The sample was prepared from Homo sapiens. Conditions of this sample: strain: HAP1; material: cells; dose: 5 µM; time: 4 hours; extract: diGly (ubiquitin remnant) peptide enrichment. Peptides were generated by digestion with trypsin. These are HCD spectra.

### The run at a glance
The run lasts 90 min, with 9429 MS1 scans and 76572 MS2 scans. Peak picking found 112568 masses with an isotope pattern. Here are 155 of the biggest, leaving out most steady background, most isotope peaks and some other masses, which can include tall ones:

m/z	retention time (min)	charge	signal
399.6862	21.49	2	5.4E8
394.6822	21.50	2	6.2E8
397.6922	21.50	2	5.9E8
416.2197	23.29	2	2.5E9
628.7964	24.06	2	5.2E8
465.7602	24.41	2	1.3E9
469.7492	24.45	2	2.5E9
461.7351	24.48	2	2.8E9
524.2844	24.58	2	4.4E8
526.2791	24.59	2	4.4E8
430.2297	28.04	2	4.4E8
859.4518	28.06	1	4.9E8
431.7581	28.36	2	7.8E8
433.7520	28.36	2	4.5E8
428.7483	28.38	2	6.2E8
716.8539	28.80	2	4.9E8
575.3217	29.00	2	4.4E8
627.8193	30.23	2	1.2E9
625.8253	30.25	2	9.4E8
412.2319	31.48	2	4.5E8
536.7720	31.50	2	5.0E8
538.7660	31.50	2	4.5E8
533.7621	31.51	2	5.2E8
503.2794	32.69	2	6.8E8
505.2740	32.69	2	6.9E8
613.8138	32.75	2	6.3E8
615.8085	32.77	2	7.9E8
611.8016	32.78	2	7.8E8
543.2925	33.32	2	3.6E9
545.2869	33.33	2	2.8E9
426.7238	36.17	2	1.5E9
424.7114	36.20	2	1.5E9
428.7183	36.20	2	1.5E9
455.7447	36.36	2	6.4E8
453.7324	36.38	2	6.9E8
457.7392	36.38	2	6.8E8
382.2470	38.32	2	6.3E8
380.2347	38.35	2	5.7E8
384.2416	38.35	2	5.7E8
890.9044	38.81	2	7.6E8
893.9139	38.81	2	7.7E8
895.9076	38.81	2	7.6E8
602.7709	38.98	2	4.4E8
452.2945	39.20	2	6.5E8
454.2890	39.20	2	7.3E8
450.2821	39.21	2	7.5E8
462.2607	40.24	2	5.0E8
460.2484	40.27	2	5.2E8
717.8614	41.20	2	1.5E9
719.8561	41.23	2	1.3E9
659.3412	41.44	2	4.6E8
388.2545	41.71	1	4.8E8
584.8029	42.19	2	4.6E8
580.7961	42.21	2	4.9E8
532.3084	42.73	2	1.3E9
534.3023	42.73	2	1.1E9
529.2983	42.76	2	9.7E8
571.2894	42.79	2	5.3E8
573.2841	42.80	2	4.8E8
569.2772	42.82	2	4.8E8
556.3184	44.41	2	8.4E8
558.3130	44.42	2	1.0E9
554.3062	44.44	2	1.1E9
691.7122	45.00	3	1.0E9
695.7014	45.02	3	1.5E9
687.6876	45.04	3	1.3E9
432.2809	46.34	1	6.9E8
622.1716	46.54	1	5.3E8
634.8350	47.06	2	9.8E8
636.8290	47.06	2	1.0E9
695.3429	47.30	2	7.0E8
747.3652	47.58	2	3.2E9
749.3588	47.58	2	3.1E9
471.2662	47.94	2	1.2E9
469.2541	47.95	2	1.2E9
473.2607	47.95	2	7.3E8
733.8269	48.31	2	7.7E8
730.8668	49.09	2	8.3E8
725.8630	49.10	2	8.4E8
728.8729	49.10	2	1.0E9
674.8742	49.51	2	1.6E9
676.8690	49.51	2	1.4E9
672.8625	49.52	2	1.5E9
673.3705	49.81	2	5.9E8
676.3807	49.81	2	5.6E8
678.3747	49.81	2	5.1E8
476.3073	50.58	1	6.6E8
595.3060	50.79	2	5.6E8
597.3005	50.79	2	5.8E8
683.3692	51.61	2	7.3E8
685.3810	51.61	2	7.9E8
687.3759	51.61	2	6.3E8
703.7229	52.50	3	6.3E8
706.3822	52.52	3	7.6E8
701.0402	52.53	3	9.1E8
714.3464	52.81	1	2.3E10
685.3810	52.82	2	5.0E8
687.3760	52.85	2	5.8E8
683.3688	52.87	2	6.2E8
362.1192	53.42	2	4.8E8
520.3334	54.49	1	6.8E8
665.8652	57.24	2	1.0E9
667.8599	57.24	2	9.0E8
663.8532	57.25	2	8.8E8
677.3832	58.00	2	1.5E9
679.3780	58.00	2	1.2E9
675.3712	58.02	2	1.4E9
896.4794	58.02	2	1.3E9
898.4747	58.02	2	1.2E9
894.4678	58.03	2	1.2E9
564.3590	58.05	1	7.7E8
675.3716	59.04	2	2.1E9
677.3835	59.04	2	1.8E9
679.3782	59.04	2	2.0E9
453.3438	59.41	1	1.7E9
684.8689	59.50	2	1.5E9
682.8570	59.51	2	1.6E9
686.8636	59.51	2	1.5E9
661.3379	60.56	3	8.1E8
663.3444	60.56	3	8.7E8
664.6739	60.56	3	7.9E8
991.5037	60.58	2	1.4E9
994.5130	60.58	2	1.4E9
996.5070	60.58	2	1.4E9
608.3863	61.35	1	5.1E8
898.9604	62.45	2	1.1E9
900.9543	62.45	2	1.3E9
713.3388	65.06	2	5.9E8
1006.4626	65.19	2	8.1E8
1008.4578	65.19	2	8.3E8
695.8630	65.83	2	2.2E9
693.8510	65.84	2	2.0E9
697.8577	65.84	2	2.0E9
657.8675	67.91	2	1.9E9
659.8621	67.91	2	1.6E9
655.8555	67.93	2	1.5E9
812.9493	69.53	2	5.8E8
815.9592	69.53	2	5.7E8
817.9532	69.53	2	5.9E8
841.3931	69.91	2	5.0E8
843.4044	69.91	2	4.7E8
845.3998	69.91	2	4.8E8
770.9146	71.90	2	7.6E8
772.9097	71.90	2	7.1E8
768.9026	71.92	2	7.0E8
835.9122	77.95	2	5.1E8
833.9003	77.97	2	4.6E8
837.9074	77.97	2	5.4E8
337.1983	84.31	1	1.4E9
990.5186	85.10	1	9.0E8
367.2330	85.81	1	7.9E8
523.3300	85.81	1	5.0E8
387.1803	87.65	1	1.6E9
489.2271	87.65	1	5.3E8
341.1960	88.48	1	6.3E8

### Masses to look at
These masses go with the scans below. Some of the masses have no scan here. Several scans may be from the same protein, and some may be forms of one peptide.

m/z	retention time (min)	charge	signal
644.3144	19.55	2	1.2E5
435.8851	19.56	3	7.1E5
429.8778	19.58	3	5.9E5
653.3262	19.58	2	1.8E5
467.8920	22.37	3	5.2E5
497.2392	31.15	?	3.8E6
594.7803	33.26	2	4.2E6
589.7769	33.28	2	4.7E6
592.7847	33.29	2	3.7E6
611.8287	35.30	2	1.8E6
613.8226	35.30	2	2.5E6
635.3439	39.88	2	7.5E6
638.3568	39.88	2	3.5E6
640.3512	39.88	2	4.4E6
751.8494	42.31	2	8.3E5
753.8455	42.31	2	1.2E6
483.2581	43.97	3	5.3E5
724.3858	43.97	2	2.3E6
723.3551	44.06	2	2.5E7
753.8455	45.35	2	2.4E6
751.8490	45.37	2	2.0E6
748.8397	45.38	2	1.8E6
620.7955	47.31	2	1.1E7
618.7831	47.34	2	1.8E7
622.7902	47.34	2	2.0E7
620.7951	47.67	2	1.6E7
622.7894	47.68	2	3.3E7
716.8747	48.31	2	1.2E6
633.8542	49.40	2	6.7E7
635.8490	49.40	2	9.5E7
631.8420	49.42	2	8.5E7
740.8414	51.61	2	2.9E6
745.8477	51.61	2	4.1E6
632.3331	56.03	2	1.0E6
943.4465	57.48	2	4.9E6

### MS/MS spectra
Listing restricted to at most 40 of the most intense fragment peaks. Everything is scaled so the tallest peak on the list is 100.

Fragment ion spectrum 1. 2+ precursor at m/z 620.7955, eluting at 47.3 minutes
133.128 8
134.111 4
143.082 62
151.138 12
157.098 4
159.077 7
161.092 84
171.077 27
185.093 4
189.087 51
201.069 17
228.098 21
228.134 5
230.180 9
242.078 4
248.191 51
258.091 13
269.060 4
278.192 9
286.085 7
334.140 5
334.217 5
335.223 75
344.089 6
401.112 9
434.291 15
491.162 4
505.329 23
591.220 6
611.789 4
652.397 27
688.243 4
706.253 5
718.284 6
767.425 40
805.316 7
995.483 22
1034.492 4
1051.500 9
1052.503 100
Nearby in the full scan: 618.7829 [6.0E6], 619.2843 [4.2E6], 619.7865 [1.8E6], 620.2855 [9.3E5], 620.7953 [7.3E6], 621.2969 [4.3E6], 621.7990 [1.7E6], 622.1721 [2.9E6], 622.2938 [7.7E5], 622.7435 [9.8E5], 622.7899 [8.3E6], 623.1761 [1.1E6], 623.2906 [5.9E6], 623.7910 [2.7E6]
Fragment matches: 151.14 y(1) | 248.19 y(2) | 335.22 y(3) | 434.29 y(4) | 505.33 y(5) | 652.40 y(6) | 767.43 y(7) | 995.48 y(8) | 1052.50 y(9) | 189.09 b(2) | 133.13 y(1)-18 | 134.11 y(1)-17 | 230.18 y(2)-18 | 1034.49 y(9)-18 | 171.08 b(2)-18 | 228.10 b(3)-18 | 161.09 a(2) | 611.79 p-18^2 | 157.10 int. SP-28 | 159.08 int. TG | 185.09 int. SP | 258.09 int. GC[+125.0477]-28 | 286.09 int. GC[+125.0477] | 334.14 int. DFA | 344.09 int. C[+125.0477]D | 401.11 int. GC[+125.0477]D | 491.16 int. C[+125.0477]DF
Candidate: STGC[+125.0477]DFAVSPK[+4.0251]
Est. probability: 90%
Source protein: Succinyl-CoA:3-ketoacid coenzyme A transferase 1, mitochondrial (OXCT1, P55809)

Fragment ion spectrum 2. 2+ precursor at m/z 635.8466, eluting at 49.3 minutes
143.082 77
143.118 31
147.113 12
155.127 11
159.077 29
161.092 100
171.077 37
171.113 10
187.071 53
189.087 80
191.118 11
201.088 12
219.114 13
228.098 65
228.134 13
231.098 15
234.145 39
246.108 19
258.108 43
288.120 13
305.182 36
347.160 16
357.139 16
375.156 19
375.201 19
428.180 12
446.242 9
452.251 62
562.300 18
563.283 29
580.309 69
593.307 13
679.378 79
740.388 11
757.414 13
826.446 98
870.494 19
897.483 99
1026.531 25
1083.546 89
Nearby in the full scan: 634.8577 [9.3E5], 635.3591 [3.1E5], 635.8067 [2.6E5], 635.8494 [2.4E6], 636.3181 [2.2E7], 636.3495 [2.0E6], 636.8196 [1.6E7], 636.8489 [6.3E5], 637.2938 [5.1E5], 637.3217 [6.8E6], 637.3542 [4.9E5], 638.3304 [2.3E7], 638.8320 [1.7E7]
Fragment matches: 155.13 y(1) | 757.41 y(6) | 870.49 y(7) | 171.11 b(2) | 740.39 y(6)-17 | 1083.55 y(9)-17 | 143.12 a(2)
Candidate: GLTELQQQFAK(+8.01)
Est. probability: 45%
Source protein: Microtubule cross-linking factor 2 (MTCL2, O94964), if the peptide is right

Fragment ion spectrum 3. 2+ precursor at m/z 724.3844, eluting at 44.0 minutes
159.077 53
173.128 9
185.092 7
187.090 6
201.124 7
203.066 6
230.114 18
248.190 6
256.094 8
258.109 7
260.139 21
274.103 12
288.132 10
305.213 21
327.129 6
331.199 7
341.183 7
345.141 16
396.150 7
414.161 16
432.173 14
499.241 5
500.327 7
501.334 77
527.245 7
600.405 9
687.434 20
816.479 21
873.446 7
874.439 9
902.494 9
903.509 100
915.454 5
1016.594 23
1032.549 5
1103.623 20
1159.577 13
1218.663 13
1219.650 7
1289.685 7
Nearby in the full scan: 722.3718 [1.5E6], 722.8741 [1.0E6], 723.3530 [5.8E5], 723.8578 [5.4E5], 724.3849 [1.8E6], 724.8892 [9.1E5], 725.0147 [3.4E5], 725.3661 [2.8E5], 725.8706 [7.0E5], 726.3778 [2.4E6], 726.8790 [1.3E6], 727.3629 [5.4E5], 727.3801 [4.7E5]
Fragment matches: 248.19 y(2) | 305.21 y(3) | 501.33 y(5) | 600.41 y(6) | 687.43 y(7) | 816.48 y(8) | 903.51 y(9) | 1016.59 y(10) | 1103.62 y(11) | 1218.66 y(12) | 1289.69 y(13) | 159.08 b(2) | 230.11 b(3) | 345.14 b(4) | 432.17 b(5) | 327.13 b(4)-18 | 414.16 b(5)-18 | 527.25 b(6)-18 | 173.13 int. SI-28 | 201.12 int. SI | 203.07 int. DS | 256.09 int. ADS-18 | 258.11 int. AAD | 274.10 int. ADS
Candidate: SAADSISESVPVGPK(+4.03)
Est. probability: 99%
Source protein: Ubiquitin carboxyl-terminal hydrolase 5 (USP5, P45974)

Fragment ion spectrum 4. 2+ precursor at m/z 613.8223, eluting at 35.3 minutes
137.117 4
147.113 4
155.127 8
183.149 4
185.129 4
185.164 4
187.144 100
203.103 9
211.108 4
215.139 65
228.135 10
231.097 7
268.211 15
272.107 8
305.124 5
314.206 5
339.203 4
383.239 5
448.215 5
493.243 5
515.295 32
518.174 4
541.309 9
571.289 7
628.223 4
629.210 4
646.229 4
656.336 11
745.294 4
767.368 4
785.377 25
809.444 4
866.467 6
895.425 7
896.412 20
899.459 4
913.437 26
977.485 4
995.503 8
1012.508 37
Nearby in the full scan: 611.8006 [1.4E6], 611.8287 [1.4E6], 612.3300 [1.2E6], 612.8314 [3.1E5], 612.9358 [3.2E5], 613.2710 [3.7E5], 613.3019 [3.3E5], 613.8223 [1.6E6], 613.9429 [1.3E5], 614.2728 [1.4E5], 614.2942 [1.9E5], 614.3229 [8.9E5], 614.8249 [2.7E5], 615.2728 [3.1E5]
Fragment matches: 155.13 y(1) | 268.21 y(2) | 383.24 y(3) | 541.31 y(5) | 656.34 y(6) | 785.38 y(7) | 913.44 y(8) | 1012.51 y(9) | 215.14 b(2) | 314.21 b(3) | 137.12 y(1)-18 | 767.37 y(7)-18 | 895.43 y(8)-18 | 896.41 y(8)-17 | 448.22 y(8)-18^2 | 187.14 a(2) | 228.14 int. VQ
Candidate: TLVQEDSADLK(+8.01)
Est. probability: 99%
Source protein: Microtubule cross-linking factor 2 (MTCL2, O94964)

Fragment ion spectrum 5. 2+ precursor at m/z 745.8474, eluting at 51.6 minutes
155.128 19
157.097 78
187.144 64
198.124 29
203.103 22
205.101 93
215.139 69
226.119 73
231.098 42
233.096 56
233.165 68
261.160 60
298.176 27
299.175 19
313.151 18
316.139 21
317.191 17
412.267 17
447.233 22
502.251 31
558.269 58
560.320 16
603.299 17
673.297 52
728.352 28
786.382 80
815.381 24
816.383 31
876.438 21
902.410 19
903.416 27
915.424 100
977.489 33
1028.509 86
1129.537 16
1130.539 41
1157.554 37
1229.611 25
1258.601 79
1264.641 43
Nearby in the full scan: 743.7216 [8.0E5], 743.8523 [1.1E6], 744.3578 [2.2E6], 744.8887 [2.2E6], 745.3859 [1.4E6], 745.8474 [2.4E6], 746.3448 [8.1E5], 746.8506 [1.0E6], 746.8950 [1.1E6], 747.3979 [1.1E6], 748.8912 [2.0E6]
Fragment matches: 558.27 y(4) | 673.30 y(5) | 786.38 y(6) | 915.42 y(7) | 1028.51 y(8) | 1157.55 y(9) | 1258.60 y(10) | 233.10 b(2) | 205.10 a(2)
Candidate: TMTELEIDMNQR(+10.01)
Est. probability: 99%
Source protein: Ubiquitin carboxyl-terminal hydrolase 5 (USP5, P45974)

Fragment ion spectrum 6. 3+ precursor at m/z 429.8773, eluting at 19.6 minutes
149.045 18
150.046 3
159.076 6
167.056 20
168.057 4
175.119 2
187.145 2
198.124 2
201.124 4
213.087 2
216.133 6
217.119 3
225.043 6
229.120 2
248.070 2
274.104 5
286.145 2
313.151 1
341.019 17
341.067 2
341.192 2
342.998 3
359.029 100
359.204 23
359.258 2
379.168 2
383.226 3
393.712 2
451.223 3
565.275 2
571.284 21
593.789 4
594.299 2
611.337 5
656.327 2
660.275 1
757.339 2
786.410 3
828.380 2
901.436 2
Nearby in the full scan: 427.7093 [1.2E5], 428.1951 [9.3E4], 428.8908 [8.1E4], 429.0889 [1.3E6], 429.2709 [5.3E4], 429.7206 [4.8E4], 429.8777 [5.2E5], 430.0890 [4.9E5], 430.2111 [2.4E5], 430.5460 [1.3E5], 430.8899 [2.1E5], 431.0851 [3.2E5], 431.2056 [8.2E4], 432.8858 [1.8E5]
Fragment matches: 175.12 y(1) | 359.20 y(3) | 571.28 y(5) | 286.15 y(5)^2 | 786.41 y(7) | 393.71 y(7)^2 | 901.44 y(8) | 451.22 y(8)^2 | 565.28 y(10)^2 | 593.79 y(11)^2 | 159.08 b(2) | 274.10 b(3) | 341.19 y(3)-18
Candidate: TGDLDSKPDPSR
Est. probability: 99%
Source protein: Microtubule cross-linking factor 2 (MTCL2, O94964)

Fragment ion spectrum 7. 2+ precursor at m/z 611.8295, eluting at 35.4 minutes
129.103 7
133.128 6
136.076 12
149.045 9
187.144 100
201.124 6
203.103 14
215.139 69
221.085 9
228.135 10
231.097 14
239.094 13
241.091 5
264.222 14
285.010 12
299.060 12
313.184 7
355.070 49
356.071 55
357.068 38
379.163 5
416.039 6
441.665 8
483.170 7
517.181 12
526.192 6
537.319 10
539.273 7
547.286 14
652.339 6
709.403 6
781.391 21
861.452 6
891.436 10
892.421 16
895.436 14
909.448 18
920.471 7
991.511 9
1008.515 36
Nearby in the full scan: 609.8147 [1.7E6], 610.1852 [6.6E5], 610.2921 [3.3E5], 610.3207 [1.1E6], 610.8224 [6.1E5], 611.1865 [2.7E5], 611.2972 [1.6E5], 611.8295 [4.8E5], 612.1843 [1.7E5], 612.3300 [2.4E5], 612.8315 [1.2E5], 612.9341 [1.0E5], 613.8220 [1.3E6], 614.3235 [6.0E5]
Relative to scan 4, the neutral mass is about 3.99 Da lighter. The peaks in common include that scan's b(2). Shifted by that mass: that scan's y(2) to 264.22, y(5) to 537.32, y(6) to 652.34, y(7) to 781.39, y(8) to 909.45.
Fragment matches: 264.22 y(2) | 537.32 y(5) | 652.34 y(6) | 781.39 y(7) | 909.45 y(8) | 1008.52 y(9) | 215.14 b(2) | 133.13 y(1)-18 | 891.44 y(8)-18 | 892.42 y(8)-17 | 187.14 a(2) | 228.14 int. VQ
Candidate: TLVQEDSADLK(+4.03)
Est. probability: 99%
Source protein: Microtubule cross-linking factor 2 (MTCL2, O94964)

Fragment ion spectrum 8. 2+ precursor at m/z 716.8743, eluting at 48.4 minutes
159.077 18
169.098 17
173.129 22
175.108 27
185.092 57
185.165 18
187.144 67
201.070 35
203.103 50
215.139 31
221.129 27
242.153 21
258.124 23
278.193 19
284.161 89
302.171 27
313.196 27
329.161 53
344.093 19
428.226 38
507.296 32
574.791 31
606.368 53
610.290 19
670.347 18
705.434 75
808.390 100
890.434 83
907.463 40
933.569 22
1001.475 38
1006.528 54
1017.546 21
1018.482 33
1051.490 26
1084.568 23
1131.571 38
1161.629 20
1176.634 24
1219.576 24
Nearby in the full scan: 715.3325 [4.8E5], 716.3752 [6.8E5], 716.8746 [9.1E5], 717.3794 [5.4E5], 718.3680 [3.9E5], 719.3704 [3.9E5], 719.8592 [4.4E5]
Fragment matches: 313.20 y(3) | 428.23 y(4) | 670.35 y(6) | 890.43 y(8) | 1018.48 y(9) | 1131.57 y(10) | 203.10 b(2) | 302.17 b(3) | 1001.48 y(9)-17 | 185.09 b(2)-18 | 284.16 b(3)-18 | 175.11 a(2)
Candidate: TTVLQGYEIDASK(+8.01)
Est. probability: 99%
Source protein: Teneurin-4 (TENM4, Q6N022)

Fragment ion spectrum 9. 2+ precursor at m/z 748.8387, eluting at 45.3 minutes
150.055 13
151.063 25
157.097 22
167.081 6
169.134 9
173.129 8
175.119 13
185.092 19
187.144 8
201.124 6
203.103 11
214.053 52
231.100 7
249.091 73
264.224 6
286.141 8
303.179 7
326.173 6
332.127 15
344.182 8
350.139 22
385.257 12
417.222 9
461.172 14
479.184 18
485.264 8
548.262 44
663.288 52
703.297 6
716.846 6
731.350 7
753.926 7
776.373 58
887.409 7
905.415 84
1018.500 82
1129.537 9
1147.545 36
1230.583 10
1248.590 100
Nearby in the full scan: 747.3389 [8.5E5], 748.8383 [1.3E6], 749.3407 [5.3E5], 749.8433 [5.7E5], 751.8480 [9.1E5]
Fragment matches: 175.12 y(1) | 303.18 y(2) | 417.22 y(3) | 548.26 y(4) | 663.29 y(5) | 776.37 y(6) | 905.42 y(7) | 1018.50 y(8) | 1147.55 y(9) | 1248.59 y(10) | 249.09 b(2) | 350.14 b(3) | 479.18 b(4) | 887.41 y(7)-18 | 1129.54 y(9)-18 | 1230.58 y(10)-18 | 185.09 b(2)-64 | 286.14 b(3)-64 | 332.13 b(3)-18 | 461.17 b(4)-18 | 703.30 b(6)-18 | 716.85 p-64^2 | 203.10 int. TE-28 | 231.10 int. TE | 326.17 int. TEL-18 | 344.18 int. TEL | 485.26 int. ELEI
Candidate: TM(+15.99)TELEIDMNQR
Est. probability: 99%
Source protein: Ubiquitin carboxyl-terminal hydrolase 5 (USP5, P45974)

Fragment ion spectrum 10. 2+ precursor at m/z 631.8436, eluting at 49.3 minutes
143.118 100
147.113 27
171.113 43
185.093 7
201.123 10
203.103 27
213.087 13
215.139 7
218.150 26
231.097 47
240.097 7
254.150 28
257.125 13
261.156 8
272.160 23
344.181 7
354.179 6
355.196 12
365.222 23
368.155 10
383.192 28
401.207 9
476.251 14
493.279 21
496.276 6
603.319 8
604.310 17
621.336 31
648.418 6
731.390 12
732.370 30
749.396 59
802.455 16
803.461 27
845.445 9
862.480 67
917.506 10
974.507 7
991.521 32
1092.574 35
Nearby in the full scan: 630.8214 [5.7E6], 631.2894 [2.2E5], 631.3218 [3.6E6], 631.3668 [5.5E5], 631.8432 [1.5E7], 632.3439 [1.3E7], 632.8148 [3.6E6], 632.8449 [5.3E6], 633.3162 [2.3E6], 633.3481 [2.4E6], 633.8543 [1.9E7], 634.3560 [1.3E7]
Fragment matches: 147.11 y(1) | 218.15 y(2) | 365.22 y(3) | 493.28 y(4) | 621.34 y(5) | 749.40 y(6) | 862.48 y(7) | 991.52 y(8) | 1092.57 y(9) | 171.11 b(2) | 272.16 b(3) | 401.21 b(4) | 201.12 y(2)-17 | 476.25 y(4)-17 | 604.31 y(5)-17 | 732.37 y(6)-17 | 845.45 y(7)-17 | 974.51 y(8)-17 | 254.15 b(3)-18 | 383.19 b(4)-18 | 496.28 b(5)-18 | 143.12 a(2) | 203.10 int. TE-28 | 213.09 int. TE-18 | 215.14 int. LT | 231.10 int. TE | 257.13 int. QQ | 344.18 int. LTE
Candidate: GLTELQQQFAK
Est. probability: 99%
Source protein: Microtubule cross-linking factor 2 (MTCL2, O94964)

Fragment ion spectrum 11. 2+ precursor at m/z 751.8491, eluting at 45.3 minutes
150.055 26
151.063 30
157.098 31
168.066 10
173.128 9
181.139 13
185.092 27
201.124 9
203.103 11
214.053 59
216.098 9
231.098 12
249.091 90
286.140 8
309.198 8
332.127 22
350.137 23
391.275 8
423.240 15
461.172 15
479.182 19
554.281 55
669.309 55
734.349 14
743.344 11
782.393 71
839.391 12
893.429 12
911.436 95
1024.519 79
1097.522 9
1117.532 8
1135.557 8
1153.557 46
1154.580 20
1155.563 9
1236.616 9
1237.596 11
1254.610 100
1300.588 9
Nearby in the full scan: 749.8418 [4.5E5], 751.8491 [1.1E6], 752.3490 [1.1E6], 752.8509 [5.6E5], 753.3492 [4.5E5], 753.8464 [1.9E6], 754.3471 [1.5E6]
Against scan 9, the neutral mass is about 6.02 Da heavier. Recurring here: scan 9's b(2), b(3) and b(4). Shifted by that mass: scan 9's y(1) to 181.14, y(2) to 309.20, y(3) to 423.24, y(4) to 554.28, y(5) to 669.31.
Fragment matches: 181.14 y(1) | 309.20 y(2) | 423.24 y(3) | 554.28 y(4) | 669.31 y(5) | 782.39 y(6) | 911.44 y(7) | 1024.52 y(8) | 1153.56 y(9) | 1254.61 y(10) | 249.09 b(2) | 350.14 b(3) | 479.18 b(4) | 893.43 y(7)-18 | 1135.56 y(9)-18 | 185.09 b(2)-64 | 286.14 b(3)-64 | 332.13 b(3)-18 | 461.17 b(4)-18 | 743.34 p-17^2 | 203.10 int. TE-28 | 231.10 int. TE
Candidate: TM(+15.99)TELEIDMNQR(+6.02)
Est. probability: 99%
Source protein: Ubiquitin carboxyl-terminal hydrolase 5 (USP5, P45974)

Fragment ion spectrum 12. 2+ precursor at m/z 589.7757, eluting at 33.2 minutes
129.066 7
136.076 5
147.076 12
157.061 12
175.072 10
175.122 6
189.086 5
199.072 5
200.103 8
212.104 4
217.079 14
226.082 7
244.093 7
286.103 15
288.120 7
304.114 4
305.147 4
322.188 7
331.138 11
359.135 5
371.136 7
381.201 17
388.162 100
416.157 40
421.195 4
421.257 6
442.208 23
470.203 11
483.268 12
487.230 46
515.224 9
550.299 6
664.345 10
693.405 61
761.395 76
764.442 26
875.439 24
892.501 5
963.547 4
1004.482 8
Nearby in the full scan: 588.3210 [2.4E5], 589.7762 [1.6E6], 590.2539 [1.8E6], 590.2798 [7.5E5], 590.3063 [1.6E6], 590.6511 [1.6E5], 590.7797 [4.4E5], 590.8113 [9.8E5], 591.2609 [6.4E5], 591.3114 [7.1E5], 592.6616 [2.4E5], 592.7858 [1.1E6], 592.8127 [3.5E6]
Fragment matches: 322.19 y(2) | 421.26 y(3) | 550.30 y(4) | 664.35 y(5) | 761.40 y(6) | 381.20 y(6)^2 | 875.44 y(7) | 1004.48 y(8) | 175.07 b(2) | 304.11 b(3) | 157.06 b(2)-18 | 286.10 b(3)-18 | 147.08 a(2)
Candidate: SSENPNEVFR
Est. probability: 99%
Source protein: Ubiquitin carboxyl-terminal hydrolase 5 (USP5, P45974)

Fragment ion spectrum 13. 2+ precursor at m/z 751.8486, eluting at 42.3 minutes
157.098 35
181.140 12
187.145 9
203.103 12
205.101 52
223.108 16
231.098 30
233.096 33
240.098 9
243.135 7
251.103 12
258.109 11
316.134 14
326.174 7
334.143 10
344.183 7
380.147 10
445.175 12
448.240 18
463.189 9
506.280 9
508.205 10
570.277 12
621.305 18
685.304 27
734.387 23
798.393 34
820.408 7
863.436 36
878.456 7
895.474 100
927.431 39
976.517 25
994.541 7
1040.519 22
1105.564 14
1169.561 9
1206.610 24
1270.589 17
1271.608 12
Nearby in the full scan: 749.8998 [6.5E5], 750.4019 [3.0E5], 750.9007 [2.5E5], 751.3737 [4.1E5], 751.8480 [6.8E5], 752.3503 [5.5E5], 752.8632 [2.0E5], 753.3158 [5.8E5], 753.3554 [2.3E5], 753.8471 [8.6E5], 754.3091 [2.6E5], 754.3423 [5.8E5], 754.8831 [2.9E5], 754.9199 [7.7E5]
Compared with scan 5, the neutral mass is about 12.00 Da heavier. Shared peaks include that scan's b(2). Moved by the same mass: that scan's y(4) to 570.28, y(5) to 685.30, y(6) to 798.39, y(7) to 927.43, y(8) to 1040.52.
Fragment matches: 181.14 y(1) | 570.28 y(4) | 685.30 y(5) | 798.39 y(6) | 927.43 y(7) | 1040.52 y(8) | 1169.56 y(9) | 233.10 b(2) | 334.14 b(3) | 463.19 b(4) | 506.28 y(4)-64 | 621.31 y(5)-64 | 734.39 y(6)-64 | 863.44 y(7)-64 | 976.52 y(8)-64 | 1105.56 y(9)-64 | 1206.61 y(10)-64 | 316.13 b(3)-18 | 445.18 b(4)-18 | 205.10 a(2) | 326.17 int. TEL-18 | 344.18 int. TEL
Candidate: TMTELEIDM(+15.99)NQR(+6.02)
Est. probability: 99%
Source protein: Ubiquitin carboxyl-terminal hydrolase 5 (USP5, P45974)

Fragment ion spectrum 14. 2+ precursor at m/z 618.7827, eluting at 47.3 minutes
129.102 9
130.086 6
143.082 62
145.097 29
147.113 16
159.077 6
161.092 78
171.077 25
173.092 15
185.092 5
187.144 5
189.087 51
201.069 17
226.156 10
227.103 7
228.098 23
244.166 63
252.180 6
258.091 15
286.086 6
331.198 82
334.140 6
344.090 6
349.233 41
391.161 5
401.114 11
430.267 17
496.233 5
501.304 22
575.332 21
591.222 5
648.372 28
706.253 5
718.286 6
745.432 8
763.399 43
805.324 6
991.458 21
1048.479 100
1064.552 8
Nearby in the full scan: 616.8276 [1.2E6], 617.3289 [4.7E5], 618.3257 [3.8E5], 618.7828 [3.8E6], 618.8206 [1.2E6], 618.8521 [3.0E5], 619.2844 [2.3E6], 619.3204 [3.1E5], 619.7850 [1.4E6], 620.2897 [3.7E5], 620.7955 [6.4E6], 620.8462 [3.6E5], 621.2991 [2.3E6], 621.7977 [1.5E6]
Relative to scan 1, the neutral mass is about 4.03 Da lighter. The peaks in common include that scan's b(2). Moved by the same mass: scan 1's y(1) to 147.11, y(2) to 244.17, y(3) to 331.20, y(4) to 430.27, y(5) to 501.30.
Fragment matches: 147.11 y(1) | 244.17 y(2) | 331.20 y(3) | 430.27 y(4) | 501.30 y(5) | 648.37 y(6) | 763.40 y(7) | 991.46 y(8) | 496.23 y(8)^2 | 1048.48 y(9) | 189.09 b(2) | 129.10 y(1)-18 | 130.09 y(1)-17 | 226.16 y(2)-18 | 171.08 b(2)-18 | 228.10 b(3)-18 | 161.09 a(2) | 159.08 int. TG | 185.09 int. SP | 258.09 int. GC[+125.0477]-28 | 286.09 int. GC[+125.0477] | 334.14 int. DFA | 344.09 int. C[+125.0477]D | 401.11 int. GC[+125.0477]D
Candidate: STGC[+125.0477]DFAVSPK
Est. probability: 90%
Source protein: Succinyl-CoA:3-ketoacid coenzyme A transferase 1, mitochondrial (OXCT1, P55809)

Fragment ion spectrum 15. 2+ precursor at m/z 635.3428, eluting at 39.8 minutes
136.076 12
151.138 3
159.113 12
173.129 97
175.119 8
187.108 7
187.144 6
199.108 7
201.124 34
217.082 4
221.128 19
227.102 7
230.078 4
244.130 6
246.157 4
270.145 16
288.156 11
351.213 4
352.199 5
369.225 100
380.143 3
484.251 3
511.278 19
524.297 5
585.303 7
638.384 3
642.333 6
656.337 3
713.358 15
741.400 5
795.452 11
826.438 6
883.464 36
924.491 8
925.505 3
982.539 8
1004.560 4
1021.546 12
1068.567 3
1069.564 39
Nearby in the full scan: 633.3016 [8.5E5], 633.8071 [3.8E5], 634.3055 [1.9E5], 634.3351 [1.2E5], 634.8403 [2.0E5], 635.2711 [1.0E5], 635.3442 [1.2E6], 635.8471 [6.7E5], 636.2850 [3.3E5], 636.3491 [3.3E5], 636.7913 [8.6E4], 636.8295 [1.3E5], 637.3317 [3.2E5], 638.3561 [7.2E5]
Fragment matches: 175.12 y(1) | 369.23 y(3) | 484.25 y(4) | 585.30 y(5) | 713.36 y(6) | 826.44 y(7) | 883.46 y(8) | 982.54 y(9) | 1069.56 y(10) | 201.12 b(2) | 288.16 b(3) | 351.21 y(3)-18 | 352.20 y(3)-17 | 270.15 b(3)-18 | 173.13 a(2) | 159.11 int. VS-28 | 187.11 int. VS | 217.08 int. TD | 244.13 int. SVG
Candidate: TVSVGLQTDPPR
Est. probability: 99%
Source protein: Microtubule cross-linking factor 2 (MTCL2, O94964)

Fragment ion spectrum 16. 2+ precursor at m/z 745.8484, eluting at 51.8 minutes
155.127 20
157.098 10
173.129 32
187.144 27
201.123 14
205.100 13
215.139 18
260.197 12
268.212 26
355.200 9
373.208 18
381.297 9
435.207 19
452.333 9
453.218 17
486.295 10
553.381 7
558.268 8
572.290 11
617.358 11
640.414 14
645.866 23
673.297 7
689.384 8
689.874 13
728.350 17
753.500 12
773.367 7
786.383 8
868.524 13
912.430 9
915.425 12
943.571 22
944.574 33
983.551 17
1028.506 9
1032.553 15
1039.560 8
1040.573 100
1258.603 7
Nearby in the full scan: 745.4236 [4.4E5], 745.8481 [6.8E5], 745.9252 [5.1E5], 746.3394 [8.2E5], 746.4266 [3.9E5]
The same precursor as scan 5 and at about the same time. Recurring here: that scan's y(4), y(5), y(6), y(7), y(8) and y(10).
Fragment matches: 558.27 y(4) | 673.30 y(5) | 786.38 y(6) | 915.43 y(7) | 1028.51 y(8) | 1258.60 y(10) | 205.10 a(2)
Candidate: TMTELEIDMNQR(+10.01)
Est. probability: 90%
Source protein: Ubiquitin carboxyl-terminal hydrolase 5 (USP5, P45974)

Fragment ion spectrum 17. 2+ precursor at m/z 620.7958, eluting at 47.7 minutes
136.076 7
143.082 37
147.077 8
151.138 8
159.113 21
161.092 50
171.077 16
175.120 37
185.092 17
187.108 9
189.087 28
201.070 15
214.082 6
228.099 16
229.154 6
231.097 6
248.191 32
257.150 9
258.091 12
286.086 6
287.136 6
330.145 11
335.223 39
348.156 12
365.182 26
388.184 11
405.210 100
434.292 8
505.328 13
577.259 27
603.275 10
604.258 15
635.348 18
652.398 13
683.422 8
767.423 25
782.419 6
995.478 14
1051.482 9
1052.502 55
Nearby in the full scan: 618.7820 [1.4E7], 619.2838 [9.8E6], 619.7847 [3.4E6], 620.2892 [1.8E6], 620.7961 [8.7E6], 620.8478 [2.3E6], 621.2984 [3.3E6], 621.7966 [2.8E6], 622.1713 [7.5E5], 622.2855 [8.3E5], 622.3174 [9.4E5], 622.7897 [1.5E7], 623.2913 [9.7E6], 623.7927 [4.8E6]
The same precursor as scan 1 and at about the same time. The peaks in common include that scan's y(2), y(3), y(4), y(5), y(6), y(7), y(8) and y(9).
Fragment matches: 151.14 y(1) | 248.19 y(2) | 335.22 y(3) | 434.29 y(4) | 505.33 y(5) | 652.40 y(6) | 767.42 y(7) | 995.48 y(8) | 1052.50 y(9) | 189.09 b(2) | 171.08 b(2)-18 | 228.10 b(3)-18 | 161.09 a(2) | 159.11 int. VS-28 | 185.09 int. SP | 187.11 int. VS | 258.09 int. GC[+125.0477]-28 | 286.09 int. GC[+125.0477] | 405.21 int. FAVS
Candidate: STGC[+125.0477]DFAVSPK[+4.0251]
Est. probability: 90%
Source protein: Succinyl-CoA:3-ketoacid coenzyme A transferase 1, mitochondrial (OXCT1, P55809)

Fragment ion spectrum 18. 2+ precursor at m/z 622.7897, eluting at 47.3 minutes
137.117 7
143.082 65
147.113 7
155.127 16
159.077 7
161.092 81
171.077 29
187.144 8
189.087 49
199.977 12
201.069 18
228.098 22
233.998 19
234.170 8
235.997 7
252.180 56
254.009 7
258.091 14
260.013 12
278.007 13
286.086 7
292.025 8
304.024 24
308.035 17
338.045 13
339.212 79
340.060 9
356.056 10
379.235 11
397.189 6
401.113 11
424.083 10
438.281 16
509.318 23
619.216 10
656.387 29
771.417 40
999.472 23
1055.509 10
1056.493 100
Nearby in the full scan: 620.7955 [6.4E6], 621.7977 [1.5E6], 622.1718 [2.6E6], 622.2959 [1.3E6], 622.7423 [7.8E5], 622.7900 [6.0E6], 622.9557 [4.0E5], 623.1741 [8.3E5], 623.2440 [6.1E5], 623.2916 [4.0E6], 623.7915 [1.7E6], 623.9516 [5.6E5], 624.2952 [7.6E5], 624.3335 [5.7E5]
Relative to scan 14, the neutral mass is about 8.01 Da heavier. Recurring here: that scan's b(2). Shifted by that mass: scan 14's y(1) to 155.13, y(2) to 252.18, y(3) to 339.21, y(4) to 438.28, y(5) to 509.32.
Fragment matches: 155.13 y(1) | 252.18 y(2) | 339.21 y(3) | 438.28 y(4) | 509.32 y(5) | 656.39 y(6) | 771.42 y(7) | 999.47 y(8) | 1056.49 y(9) | 189.09 b(2) | 137.12 y(1)-18 | 234.17 y(2)-18 | 171.08 b(2)-18 | 228.10 b(3)-18 | 161.09 a(2) | 159.08 int. TG | 258.09 int. GC[+125.0477]-28 | 286.09 int. GC[+125.0477] | 401.11 int. GC[+125.0477]D
Candidate: STGC[+125.0477]DFAVSPK[+8.0142]
Est. probability: 90%
Source protein: Succinyl-CoA:3-ketoacid coenzyme A transferase 1, mitochondrial (OXCT1, P55809)

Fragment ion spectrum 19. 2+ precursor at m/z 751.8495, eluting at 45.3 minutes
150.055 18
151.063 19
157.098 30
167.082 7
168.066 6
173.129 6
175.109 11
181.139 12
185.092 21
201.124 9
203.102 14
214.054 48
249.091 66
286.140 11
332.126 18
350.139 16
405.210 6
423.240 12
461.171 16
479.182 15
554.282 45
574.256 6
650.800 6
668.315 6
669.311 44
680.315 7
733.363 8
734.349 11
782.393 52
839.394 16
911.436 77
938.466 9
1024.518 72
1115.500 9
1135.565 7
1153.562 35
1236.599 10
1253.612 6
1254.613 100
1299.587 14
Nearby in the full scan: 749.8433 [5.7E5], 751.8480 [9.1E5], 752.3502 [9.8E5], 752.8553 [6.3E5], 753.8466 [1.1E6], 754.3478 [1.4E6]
Same precursor as scan 11 and at about the same time. The peaks in common include that scan's y(3), y(4), y(5), y(6), y(7), y(8), y(9) and y(10).
Fragment matches: 181.14 y(1) | 423.24 y(3) | 554.28 y(4) | 669.31 y(5) | 782.39 y(6) | 911.44 y(7) | 1024.52 y(8) | 1153.56 y(9) | 1254.61 y(10) | 249.09 b(2) | 350.14 b(3) | 479.18 b(4) | 1236.60 y(10)-18 | 185.09 b(2)-64 | 286.14 b(3)-64 | 332.13 b(3)-18 | 461.17 b(4)-18 | 574.26 b(5)-18
Candidate: TM(+15.99)TELEIDMNQR(+6.02)
Est. probability: 99%
Source protein: Ubiquitin carboxyl-terminal hydrolase 5 (USP5, P45974)

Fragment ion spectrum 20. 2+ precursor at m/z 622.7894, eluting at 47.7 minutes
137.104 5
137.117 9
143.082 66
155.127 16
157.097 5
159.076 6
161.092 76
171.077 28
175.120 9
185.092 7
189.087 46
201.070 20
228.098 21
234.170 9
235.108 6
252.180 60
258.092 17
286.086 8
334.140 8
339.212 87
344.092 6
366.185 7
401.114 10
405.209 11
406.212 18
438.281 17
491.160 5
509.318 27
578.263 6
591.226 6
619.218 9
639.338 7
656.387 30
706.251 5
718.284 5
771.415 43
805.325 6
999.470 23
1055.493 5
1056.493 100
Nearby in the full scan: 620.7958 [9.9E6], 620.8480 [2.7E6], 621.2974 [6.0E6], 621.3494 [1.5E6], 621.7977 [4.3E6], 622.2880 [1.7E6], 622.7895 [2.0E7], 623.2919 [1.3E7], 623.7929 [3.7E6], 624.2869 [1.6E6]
The same precursor as scan 18 and at about the same time. The peaks in common include scan 18's y(2), y(3), y(4), y(5), y(6), y(7), y(8) and y(9).
Fragment matches: 155.13 y(1) | 252.18 y(2) | 339.21 y(3) | 438.28 y(4) | 509.32 y(5) | 656.39 y(6) | 771.42 y(7) | 999.47 y(8) | 1056.49 y(9) | 189.09 b(2) | 137.12 y(1)-18 | 234.17 y(2)-18 | 171.08 b(2)-18 | 228.10 b(3)-18 | 161.09 a(2) | 157.10 int. SP-28 | 159.08 int. TG | 185.09 int. SP | 258.09 int. GC[+125.0477]-28 | 286.09 int. GC[+125.0477] | 334.14 int. DFA | 344.09 int. C[+125.0477]D | 401.11 int. GC[+125.0477]D | 491.16 int. C[+125.0477]DF
Candidate: STGC[+125.0477]DFAVSPK[+8.0142]
Est. probability: 90%
Source protein: Succinyl-CoA:3-ketoacid coenzyme A transferase 1, mitochondrial (OXCT1, P55809)

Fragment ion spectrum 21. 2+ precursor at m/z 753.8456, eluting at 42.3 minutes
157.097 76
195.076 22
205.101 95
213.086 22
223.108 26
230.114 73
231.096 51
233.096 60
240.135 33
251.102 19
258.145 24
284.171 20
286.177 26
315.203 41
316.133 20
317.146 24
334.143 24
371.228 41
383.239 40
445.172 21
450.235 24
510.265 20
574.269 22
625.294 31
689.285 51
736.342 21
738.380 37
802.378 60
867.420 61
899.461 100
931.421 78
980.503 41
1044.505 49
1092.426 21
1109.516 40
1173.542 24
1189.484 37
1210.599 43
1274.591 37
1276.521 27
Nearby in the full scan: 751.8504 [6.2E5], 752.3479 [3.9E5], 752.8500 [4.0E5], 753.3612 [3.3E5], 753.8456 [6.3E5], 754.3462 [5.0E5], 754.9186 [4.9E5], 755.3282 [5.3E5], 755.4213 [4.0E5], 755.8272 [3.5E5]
Compared with scan 16, the neutral mass is about 15.99 Da heavier. Shifted by that mass: that scan's y(4) to 574.27, y(5) to 689.29, y(6) to 802.38, y(7) to 931.42, y(8) to 1044.51.
Fragment matches: 574.27 y(4) | 689.29 y(5) | 802.38 y(6) | 931.42 y(7) | 1044.51 y(8) | 1173.54 y(9) | 1274.59 y(10) | 233.10 b(2) | 334.14 b(3) | 510.27 y(4)-64 | 625.29 y(5)-64 | 738.38 y(6)-64 | 867.42 y(7)-64 | 980.50 y(8)-64 | 1210.60 y(10)-64 | 316.13 b(3)-18 | 445.17 b(4)-18 | 205.10 a(2)
Candidate: TMTELEIDM(+15.99)NQR(+10.01)
Est. probability: 99%
Source protein: Ubiquitin carboxyl-terminal hydrolase 5 (USP5, P45974)

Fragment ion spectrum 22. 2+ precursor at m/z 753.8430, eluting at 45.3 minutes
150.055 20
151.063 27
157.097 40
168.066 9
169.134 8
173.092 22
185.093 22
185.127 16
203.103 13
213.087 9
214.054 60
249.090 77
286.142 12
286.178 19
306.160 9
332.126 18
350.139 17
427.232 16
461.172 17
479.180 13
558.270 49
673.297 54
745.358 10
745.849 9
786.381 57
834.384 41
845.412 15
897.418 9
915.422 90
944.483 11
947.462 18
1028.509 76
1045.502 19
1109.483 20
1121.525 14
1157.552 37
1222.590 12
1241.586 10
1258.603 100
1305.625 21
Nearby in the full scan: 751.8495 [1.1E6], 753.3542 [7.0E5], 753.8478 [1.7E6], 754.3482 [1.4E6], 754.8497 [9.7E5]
Against scan 9, this peptide measures about 10.01 Da heavier. Shared peaks include that scan's b(2), b(3) and b(4). Moved by the same mass: that scan's y(1) to 185.13, y(3) to 427.23, y(4) to 558.27, y(5) to 673.30, y(6) to 786.38.
Fragment matches: 185.13 y(1) | 427.23 y(3) | 558.27 y(4) | 673.30 y(5) | 786.38 y(6) | 915.42 y(7) | 1028.51 y(8) | 1157.55 y(9) | 1258.60 y(10) | 249.09 b(2) | 350.14 b(3) | 479.18 b(4) | 897.42 y(7)-18 | 185.09 b(2)-64 | 286.14 b(3)-64 | 332.13 b(3)-18 | 461.17 b(4)-18
Candidate: TM(+15.99)TELEIDMNQR(+10.01)
Est. probability: 99%
Source protein: Ubiquitin carboxyl-terminal hydrolase 5 (USP5, P45974)

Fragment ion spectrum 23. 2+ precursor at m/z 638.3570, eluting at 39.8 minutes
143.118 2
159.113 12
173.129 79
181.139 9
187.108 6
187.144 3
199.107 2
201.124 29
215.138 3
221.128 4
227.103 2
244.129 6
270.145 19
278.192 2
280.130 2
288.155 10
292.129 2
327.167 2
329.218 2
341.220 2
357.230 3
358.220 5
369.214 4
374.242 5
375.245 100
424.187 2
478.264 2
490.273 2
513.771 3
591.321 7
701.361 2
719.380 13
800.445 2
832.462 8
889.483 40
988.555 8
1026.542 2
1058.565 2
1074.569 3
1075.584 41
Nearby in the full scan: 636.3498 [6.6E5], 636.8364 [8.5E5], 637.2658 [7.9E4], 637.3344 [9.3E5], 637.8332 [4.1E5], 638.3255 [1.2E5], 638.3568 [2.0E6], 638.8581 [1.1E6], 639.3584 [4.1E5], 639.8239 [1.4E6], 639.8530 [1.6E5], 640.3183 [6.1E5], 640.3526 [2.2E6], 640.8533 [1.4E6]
Against scan 15, this peptide measures about 6.03 Da heavier. Shared peaks include that scan's b(2) and b(3). Shifted by that mass: that scan's y(3) to 375.25, y(4) to 490.27, y(5) to 591.32, y(6) to 719.38, y(7) to 832.46.
Fragment matches: 181.14 y(1) | 278.19 y(2) | 375.25 y(3) | 490.27 y(4) | 591.32 y(5) | 719.38 y(6) | 832.46 y(7) | 889.48 y(8) | 988.56 y(9) | 1075.58 y(10) | 201.12 b(2) | 288.16 b(3) | 358.22 y(3)-17 | 701.36 y(6)-18 | 1058.57 y(10)-17 | 270.15 b(3)-18 | 369.21 b(4)-18 | 173.13 a(2) | 159.11 int. VS-28 | 187.11 int. VS | 244.13 int. SVG
Candidate: TVSVGLQTDPPR(+6.02)
Est. probability: 99%
Source protein: Microtubule cross-linking factor 2 (MTCL2, O94964)

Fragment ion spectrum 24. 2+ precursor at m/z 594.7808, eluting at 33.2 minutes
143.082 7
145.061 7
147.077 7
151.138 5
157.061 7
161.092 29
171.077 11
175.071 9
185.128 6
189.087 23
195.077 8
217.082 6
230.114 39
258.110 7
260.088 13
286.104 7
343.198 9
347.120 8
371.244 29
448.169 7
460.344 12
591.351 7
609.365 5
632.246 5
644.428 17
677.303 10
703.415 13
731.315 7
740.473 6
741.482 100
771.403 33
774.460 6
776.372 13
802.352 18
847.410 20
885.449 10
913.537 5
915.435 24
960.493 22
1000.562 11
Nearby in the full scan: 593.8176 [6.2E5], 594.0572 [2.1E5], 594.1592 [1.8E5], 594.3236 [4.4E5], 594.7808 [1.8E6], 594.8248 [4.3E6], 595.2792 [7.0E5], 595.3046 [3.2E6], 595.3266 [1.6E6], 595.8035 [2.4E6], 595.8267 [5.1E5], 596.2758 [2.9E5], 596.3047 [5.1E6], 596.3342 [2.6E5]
Against scan 12, this peptide measures about 10.01 Da heavier. Recurring here: that scan's b(2). Moved by the same mass: that scan's y(6) to 771.40, y(7) to 885.45.
Fragment matches: 185.13 y(1) | 771.40 y(6) | 885.45 y(7) | 175.07 b(2) | 157.06 b(2)-18 | 286.10 b(3)-18 | 147.08 a(2)
Candidate: SSENPNEVFR(+10.01)
Est. probability: 85%
Source protein: Ubiquitin carboxyl-terminal hydrolase 5 (USP5, P45974)

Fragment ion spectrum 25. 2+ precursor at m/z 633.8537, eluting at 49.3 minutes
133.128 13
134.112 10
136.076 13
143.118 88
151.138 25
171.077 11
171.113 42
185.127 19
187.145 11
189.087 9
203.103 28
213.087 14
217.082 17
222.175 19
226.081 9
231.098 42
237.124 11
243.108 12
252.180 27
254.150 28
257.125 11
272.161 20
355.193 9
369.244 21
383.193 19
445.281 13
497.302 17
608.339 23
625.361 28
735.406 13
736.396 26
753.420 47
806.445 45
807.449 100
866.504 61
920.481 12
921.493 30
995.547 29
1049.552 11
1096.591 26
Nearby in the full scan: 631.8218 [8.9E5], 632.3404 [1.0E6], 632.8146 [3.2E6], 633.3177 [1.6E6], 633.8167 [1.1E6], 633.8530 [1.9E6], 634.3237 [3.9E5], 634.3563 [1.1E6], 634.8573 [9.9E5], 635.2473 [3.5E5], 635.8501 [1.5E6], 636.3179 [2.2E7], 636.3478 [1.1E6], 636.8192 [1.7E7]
Relative to scan 10, this peptide measures about 4.02 Da heavier. The peaks in common include that scan's b(2) and b(3). Shifted by that mass: scan 10's y(1) to 151.14, y(2) to 222.18, y(3) to 369.24, y(4) to 497.30, y(5) to 625.36.
Fragment matches: 151.14 y(1) | 222.18 y(2) | 369.24 y(3) | 497.30 y(4) | 625.36 y(5) | 753.42 y(6) | 866.50 y(7) | 995.55 y(8) | 1096.59 y(9) | 171.11 b(2) | 272.16 b(3) | 133.13 y(1)-18 | 134.11 y(1)-17 | 608.34 y(5)-17 | 736.40 y(6)-17 | 254.15 b(3)-18 | 383.19 b(4)-18 | 143.12 a(2) | 203.10 int. TE-28 | 213.09 int. TE-18 | 231.10 int. TE | 257.13 int. QQ
Candidate: GLTELQQQFAK(+4.03)
Est. probability: 99%
Source protein: Microtubule cross-linking factor 2 (MTCL2, O94964)

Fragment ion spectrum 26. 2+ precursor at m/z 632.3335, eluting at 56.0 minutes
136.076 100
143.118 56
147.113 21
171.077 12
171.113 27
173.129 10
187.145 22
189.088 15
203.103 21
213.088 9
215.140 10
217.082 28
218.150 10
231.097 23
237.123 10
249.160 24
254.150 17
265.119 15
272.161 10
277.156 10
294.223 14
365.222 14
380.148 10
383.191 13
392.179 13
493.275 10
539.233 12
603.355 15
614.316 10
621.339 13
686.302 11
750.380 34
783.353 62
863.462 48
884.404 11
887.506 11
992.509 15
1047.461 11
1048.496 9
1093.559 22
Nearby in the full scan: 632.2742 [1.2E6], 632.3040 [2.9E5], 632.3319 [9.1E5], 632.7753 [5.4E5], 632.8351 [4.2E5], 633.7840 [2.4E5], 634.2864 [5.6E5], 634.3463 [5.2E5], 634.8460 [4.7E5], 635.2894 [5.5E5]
Against scan 10, this peptide measures about 0.98 Da heavier. The peaks in common include that scan's b(2), b(3), y(1), y(2), y(3), y(4) and y(5). Moved by the same mass: that scan's y(6) to 750.38, y(7) to 863.46, y(8) to 992.51, y(9) to 1093.56.
Fragment matches: 147.11 y(1) | 218.15 y(2) | 365.22 y(3) | 493.28 y(4) | 621.34 y(5) | 750.38 y(6) | 863.46 y(7) | 992.51 y(8) | 1093.56 y(9) | 171.11 b(2) | 272.16 b(3) | 254.15 b(3)-18 | 383.19 b(4)-18 | 143.12 a(2)
Candidate: GLTELQ(+0.98)QQFAK
Est. probability: 95%
Source protein: Microtubule cross-linking factor 2 (MTCL2, O94964)

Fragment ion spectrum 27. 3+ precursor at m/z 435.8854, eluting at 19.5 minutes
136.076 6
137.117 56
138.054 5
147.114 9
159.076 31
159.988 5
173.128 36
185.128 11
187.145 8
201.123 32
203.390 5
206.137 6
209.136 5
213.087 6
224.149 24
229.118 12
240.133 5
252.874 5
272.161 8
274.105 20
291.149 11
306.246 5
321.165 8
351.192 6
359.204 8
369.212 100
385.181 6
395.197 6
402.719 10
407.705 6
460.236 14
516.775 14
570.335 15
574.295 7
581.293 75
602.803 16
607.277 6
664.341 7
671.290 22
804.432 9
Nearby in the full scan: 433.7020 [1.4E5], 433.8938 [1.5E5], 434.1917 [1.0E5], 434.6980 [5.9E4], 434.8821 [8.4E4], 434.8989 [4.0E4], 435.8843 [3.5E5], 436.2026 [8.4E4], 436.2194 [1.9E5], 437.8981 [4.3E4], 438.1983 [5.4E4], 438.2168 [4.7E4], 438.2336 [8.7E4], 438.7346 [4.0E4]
Compared with scan 6, the neutral mass is about 18.02 Da heavier. The peaks in common include scan 6's b(2) and b(3). Shifted by that mass, divided by the ion's charge: that scan's y(7) to 804.43, y(7)^2 to 402.72, y(8)^2 to 460.24, y(10)^2 to 574.30, y(11)^2 to 602.80.
Fragment matches: 185.13 y(1) | 272.16 y(2) | 369.21 y(3) | 581.29 y(5) | 291.15 y(5)^2 | 359.20 y(6)^2 | 804.43 y(7) | 402.72 y(7)^2 | 460.24 y(8)^2 | 516.78 y(9)^2 | 574.30 y(10)^2 | 602.80 y(11)^2 | 159.08 b(2) | 274.11 b(3) | 201.12 int. DL-28 | 206.14 int. SK(+8.01)-18 | 213.09 int. PD | 224.15 int. SK(+8.01) | 229.12 int. DL
Candidate: TGDLDSK(+8.01)PDPSR(+10.01)
Est. probability: 99%
Source protein: Microtubule cross-linking factor 2 (MTCL2, O94964)

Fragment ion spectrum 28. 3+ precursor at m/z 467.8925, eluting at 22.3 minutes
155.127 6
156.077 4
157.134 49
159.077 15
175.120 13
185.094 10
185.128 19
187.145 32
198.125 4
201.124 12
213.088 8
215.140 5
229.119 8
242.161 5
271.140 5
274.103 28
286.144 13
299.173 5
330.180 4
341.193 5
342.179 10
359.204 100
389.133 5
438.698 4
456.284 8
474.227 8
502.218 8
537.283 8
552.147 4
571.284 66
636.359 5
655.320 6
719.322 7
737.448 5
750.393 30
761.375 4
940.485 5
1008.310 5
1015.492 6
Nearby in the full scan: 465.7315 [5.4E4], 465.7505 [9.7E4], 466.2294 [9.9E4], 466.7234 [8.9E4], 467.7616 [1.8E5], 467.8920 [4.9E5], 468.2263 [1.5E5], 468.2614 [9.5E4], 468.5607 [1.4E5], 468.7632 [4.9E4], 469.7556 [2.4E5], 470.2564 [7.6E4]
Relative to scan 6, this peptide measures about 114.05 Da heavier. Recurring here: that scan's b(2), b(3), y(1), y(3), y(5) and y(5)^2. Moved by the same mass: that scan's y(8) to 1015.49.
Fragment matches: 175.12 y(1) | 359.20 y(3) | 474.23 y(4) | 571.28 y(5) | 286.14 y(5)^2 | 1015.49 y(8) | 159.08 b(2) | 274.10 b(3) | 502.22 b(5) | 341.19 y(3)-18 | 342.18 y(3)-17 | 185.09 int. PS | 201.12 int. DL-28 | 213.09 int. PD | 229.12 int. DL | 330.18 int. SK(+114.04)
Candidate: TGDLDSK(+114.04)PDPSR
Est. probability: 99%
Source protein: Microtubule cross-linking factor 2 (MTCL2, O94964)

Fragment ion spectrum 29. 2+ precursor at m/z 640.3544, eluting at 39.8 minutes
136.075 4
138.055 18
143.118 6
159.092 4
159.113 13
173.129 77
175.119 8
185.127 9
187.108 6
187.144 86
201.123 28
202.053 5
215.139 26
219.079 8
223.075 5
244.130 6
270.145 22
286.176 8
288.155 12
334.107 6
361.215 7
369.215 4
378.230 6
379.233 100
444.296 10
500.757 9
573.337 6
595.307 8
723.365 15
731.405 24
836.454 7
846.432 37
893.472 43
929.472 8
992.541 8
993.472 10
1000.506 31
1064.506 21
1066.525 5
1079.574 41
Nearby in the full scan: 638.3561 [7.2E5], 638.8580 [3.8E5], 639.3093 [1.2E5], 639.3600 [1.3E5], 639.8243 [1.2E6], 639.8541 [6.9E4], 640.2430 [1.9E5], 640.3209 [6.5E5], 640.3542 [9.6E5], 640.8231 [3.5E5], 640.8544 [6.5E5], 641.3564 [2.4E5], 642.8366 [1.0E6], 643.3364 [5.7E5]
Compared with scan 15, the neutral mass is about 10.02 Da heavier. The peaks in common include that scan's b(2) and b(3). Moved by the same mass: scan 15's y(6) to 723.37, y(7) to 836.45, y(8) to 893.47, y(9) to 992.54, y(10) to 1079.57.
Fragment matches: 185.13 y(1) | 379.23 y(3) | 595.31 y(5) | 723.37 y(6) | 836.45 y(7) | 893.47 y(8) | 992.54 y(9) | 1079.57 y(10) | 201.12 b(2) | 288.16 b(3) | 270.15 b(3)-18 | 369.22 b(4)-18 | 173.13 a(2) | 159.11 int. VS-28 | 187.11 int. VS | 244.13 int. SVG | 286.18 int. VSV
Candidate: TVSVGLQTDPPR(+10.01)
Est. probability: 90%
Source protein: Microtubule cross-linking factor 2 (MTCL2, O94964)

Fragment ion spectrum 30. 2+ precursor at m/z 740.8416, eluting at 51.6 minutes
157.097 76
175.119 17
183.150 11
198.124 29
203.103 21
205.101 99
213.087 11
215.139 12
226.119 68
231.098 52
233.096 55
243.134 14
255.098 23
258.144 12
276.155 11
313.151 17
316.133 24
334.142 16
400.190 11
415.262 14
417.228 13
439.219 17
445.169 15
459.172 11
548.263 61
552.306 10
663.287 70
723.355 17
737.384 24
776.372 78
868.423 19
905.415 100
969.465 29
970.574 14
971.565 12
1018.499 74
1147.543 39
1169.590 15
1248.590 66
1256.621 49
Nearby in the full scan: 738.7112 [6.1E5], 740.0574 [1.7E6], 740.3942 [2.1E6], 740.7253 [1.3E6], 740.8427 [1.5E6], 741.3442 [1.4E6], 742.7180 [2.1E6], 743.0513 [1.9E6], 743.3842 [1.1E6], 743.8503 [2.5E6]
Relative to scan 5, this peptide measures about 10.01 Da lighter. Shared peaks include scan 5's b(2). Shifted by that mass: that scan's y(4) to 548.26, y(5) to 663.29, y(6) to 776.37, y(7) to 905.42, y(8) to 1018.50.
Fragment matches: 175.12 y(1) | 548.26 y(4) | 663.29 y(5) | 776.37 y(6) | 905.42 y(7) | 1018.50 y(8) | 1147.54 y(9) | 1248.59 y(10) | 233.10 b(2) | 334.14 b(3) | 400.19 y(3)-17 | 316.13 b(3)-18 | 205.10 a(2) | 203.10 int. TE-28 | 213.09 int. TE-18 | 215.14 int. EL-28 | 231.10 int. TE | 243.13 int. EL
Candidate: TMTELEIDMNQR
Est. probability: 99%
Source protein: Ubiquitin carboxyl-terminal hydrolase 5 (USP5, P45974)

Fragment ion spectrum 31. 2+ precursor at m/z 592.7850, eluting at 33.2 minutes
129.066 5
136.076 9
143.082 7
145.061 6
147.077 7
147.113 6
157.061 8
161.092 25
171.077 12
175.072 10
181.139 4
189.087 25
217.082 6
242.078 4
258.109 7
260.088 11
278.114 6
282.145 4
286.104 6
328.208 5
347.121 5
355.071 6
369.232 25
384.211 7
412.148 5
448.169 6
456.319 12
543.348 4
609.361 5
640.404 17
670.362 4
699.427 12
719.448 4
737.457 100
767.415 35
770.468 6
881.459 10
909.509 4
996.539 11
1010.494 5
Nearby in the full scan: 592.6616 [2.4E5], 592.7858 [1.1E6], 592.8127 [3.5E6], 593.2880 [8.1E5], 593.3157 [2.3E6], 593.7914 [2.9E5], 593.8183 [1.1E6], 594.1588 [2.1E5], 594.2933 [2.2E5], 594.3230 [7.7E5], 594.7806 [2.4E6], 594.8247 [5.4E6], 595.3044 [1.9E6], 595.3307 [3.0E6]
Against scan 12, this peptide measures about 6.02 Da heavier. Recurring here: that scan's b(2). Shifted by that mass, divided by the ion's charge: scan 12's y(2) to 328.21, y(5) to 670.36, y(6) to 767.42, y(6)^2 to 384.21, y(7) to 881.46.
Fragment matches: 181.14 y(1) | 328.21 y(2) | 670.36 y(5) | 767.42 y(6) | 384.21 y(6)^2 | 881.46 y(7) | 1010.49 y(8) | 175.07 b(2) | 157.06 b(2)-18 | 286.10 b(3)-18 | 147.08 a(2)
Candidate: SSENPNEVFR(+6.02)
Est. probability: 99%
Source protein: Ubiquitin carboxyl-terminal hydrolase 5 (USP5, P45974)

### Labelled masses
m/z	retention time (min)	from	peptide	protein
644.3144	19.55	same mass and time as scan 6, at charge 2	TGDLDSKPDPSR	MTCL2
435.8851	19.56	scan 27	TGDLDSK(+8.01)PDPSR(+10.01)	MTCL2
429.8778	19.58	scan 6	TGDLDSKPDPSR	MTCL2
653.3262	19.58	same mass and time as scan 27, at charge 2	TGDLDSK(+8.01)PDPSR(+10.01)	MTCL2
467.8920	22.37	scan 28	TGDLDSK(+114.04)PDPSR	MTCL2
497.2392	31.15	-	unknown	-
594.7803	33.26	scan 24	SSENPNEVFR(+10.01)	USP5
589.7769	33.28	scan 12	SSENPNEVFR	USP5
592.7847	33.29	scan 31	SSENPNEVFR(+6.02)	USP5
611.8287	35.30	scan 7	TLVQEDSADLK(+4.03)	MTCL2
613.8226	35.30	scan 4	TLVQEDSADLK(+8.01)	MTCL2
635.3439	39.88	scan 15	TVSVGLQTDPPR	MTCL2
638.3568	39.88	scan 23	TVSVGLQTDPPR(+6.02)	MTCL2
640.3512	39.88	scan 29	TVSVGLQTDPPR(+10.01)	MTCL2
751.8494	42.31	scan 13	TMTELEIDM(+15.99)NQR(+6.02)	USP5
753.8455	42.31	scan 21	TMTELEIDM(+15.99)NQR(+10.01)	USP5
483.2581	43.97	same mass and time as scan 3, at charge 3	SAADSISESVPVGPK(+4.03)	USP5
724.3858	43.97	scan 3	SAADSISESVPVGPK(+4.03)	USP5
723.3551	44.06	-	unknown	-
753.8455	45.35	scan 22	TM(+15.99)TELEIDMNQR(+10.01)	USP5
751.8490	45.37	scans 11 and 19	TM(+15.99)TELEIDMNQR(+6.02)	USP5
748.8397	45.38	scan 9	TM(+15.99)TELEIDMNQR	USP5
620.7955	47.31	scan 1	STGC[+125.0477]DFAVSPK[+4.0251]	OXCT1
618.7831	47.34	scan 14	STGC[+125.0477]DFAVSPK	OXCT1
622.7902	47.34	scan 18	STGC[+125.0477]DFAVSPK[+8.0142]	OXCT1
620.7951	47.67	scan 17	STGC[+125.0477]DFAVSPK[+4.0251]	OXCT1
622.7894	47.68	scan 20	STGC[+125.0477]DFAVSPK[+8.0142]	OXCT1
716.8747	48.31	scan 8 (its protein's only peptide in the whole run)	TTVLQGYEIDASK(+8.01)	TENM4 (rests on one peptide)
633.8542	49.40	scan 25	GLTELQQQFAK(+4.03)	MTCL2
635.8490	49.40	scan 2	GLTELQQQFAK(+8.01) (only a guess)	MTCL2, if the peptide is right
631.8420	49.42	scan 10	GLTELQQQFAK	MTCL2
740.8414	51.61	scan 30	TMTELEIDMNQR	USP5
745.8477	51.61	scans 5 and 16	TMTELEIDMNQR(+10.01)	USP5
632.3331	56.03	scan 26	GLTELQ(+0.98)QQFAK	MTCL2
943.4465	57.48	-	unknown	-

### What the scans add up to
- Scans 3, 5, 9, 11, 12, 13, 16, 19, 21, 22, 24, 30 and 31: 3 peptides of Ubiquitin carboxyl-terminal hydrolase 5 (USP5, P45974). These scans cover residues 292-303, 453-462 and 779-793 of its 858 residues.
- Scans 4, 6, 7, 10, 15, 23, 25, 26, 27, 28 and 29: 4 peptides of Microtubule cross-linking factor 2 (MTCL2, O94964). These scans cover residues 375-385, 792-803, 1001-1011 and 1385-1396 of its 1661 residues. Scan 2 may belong here too.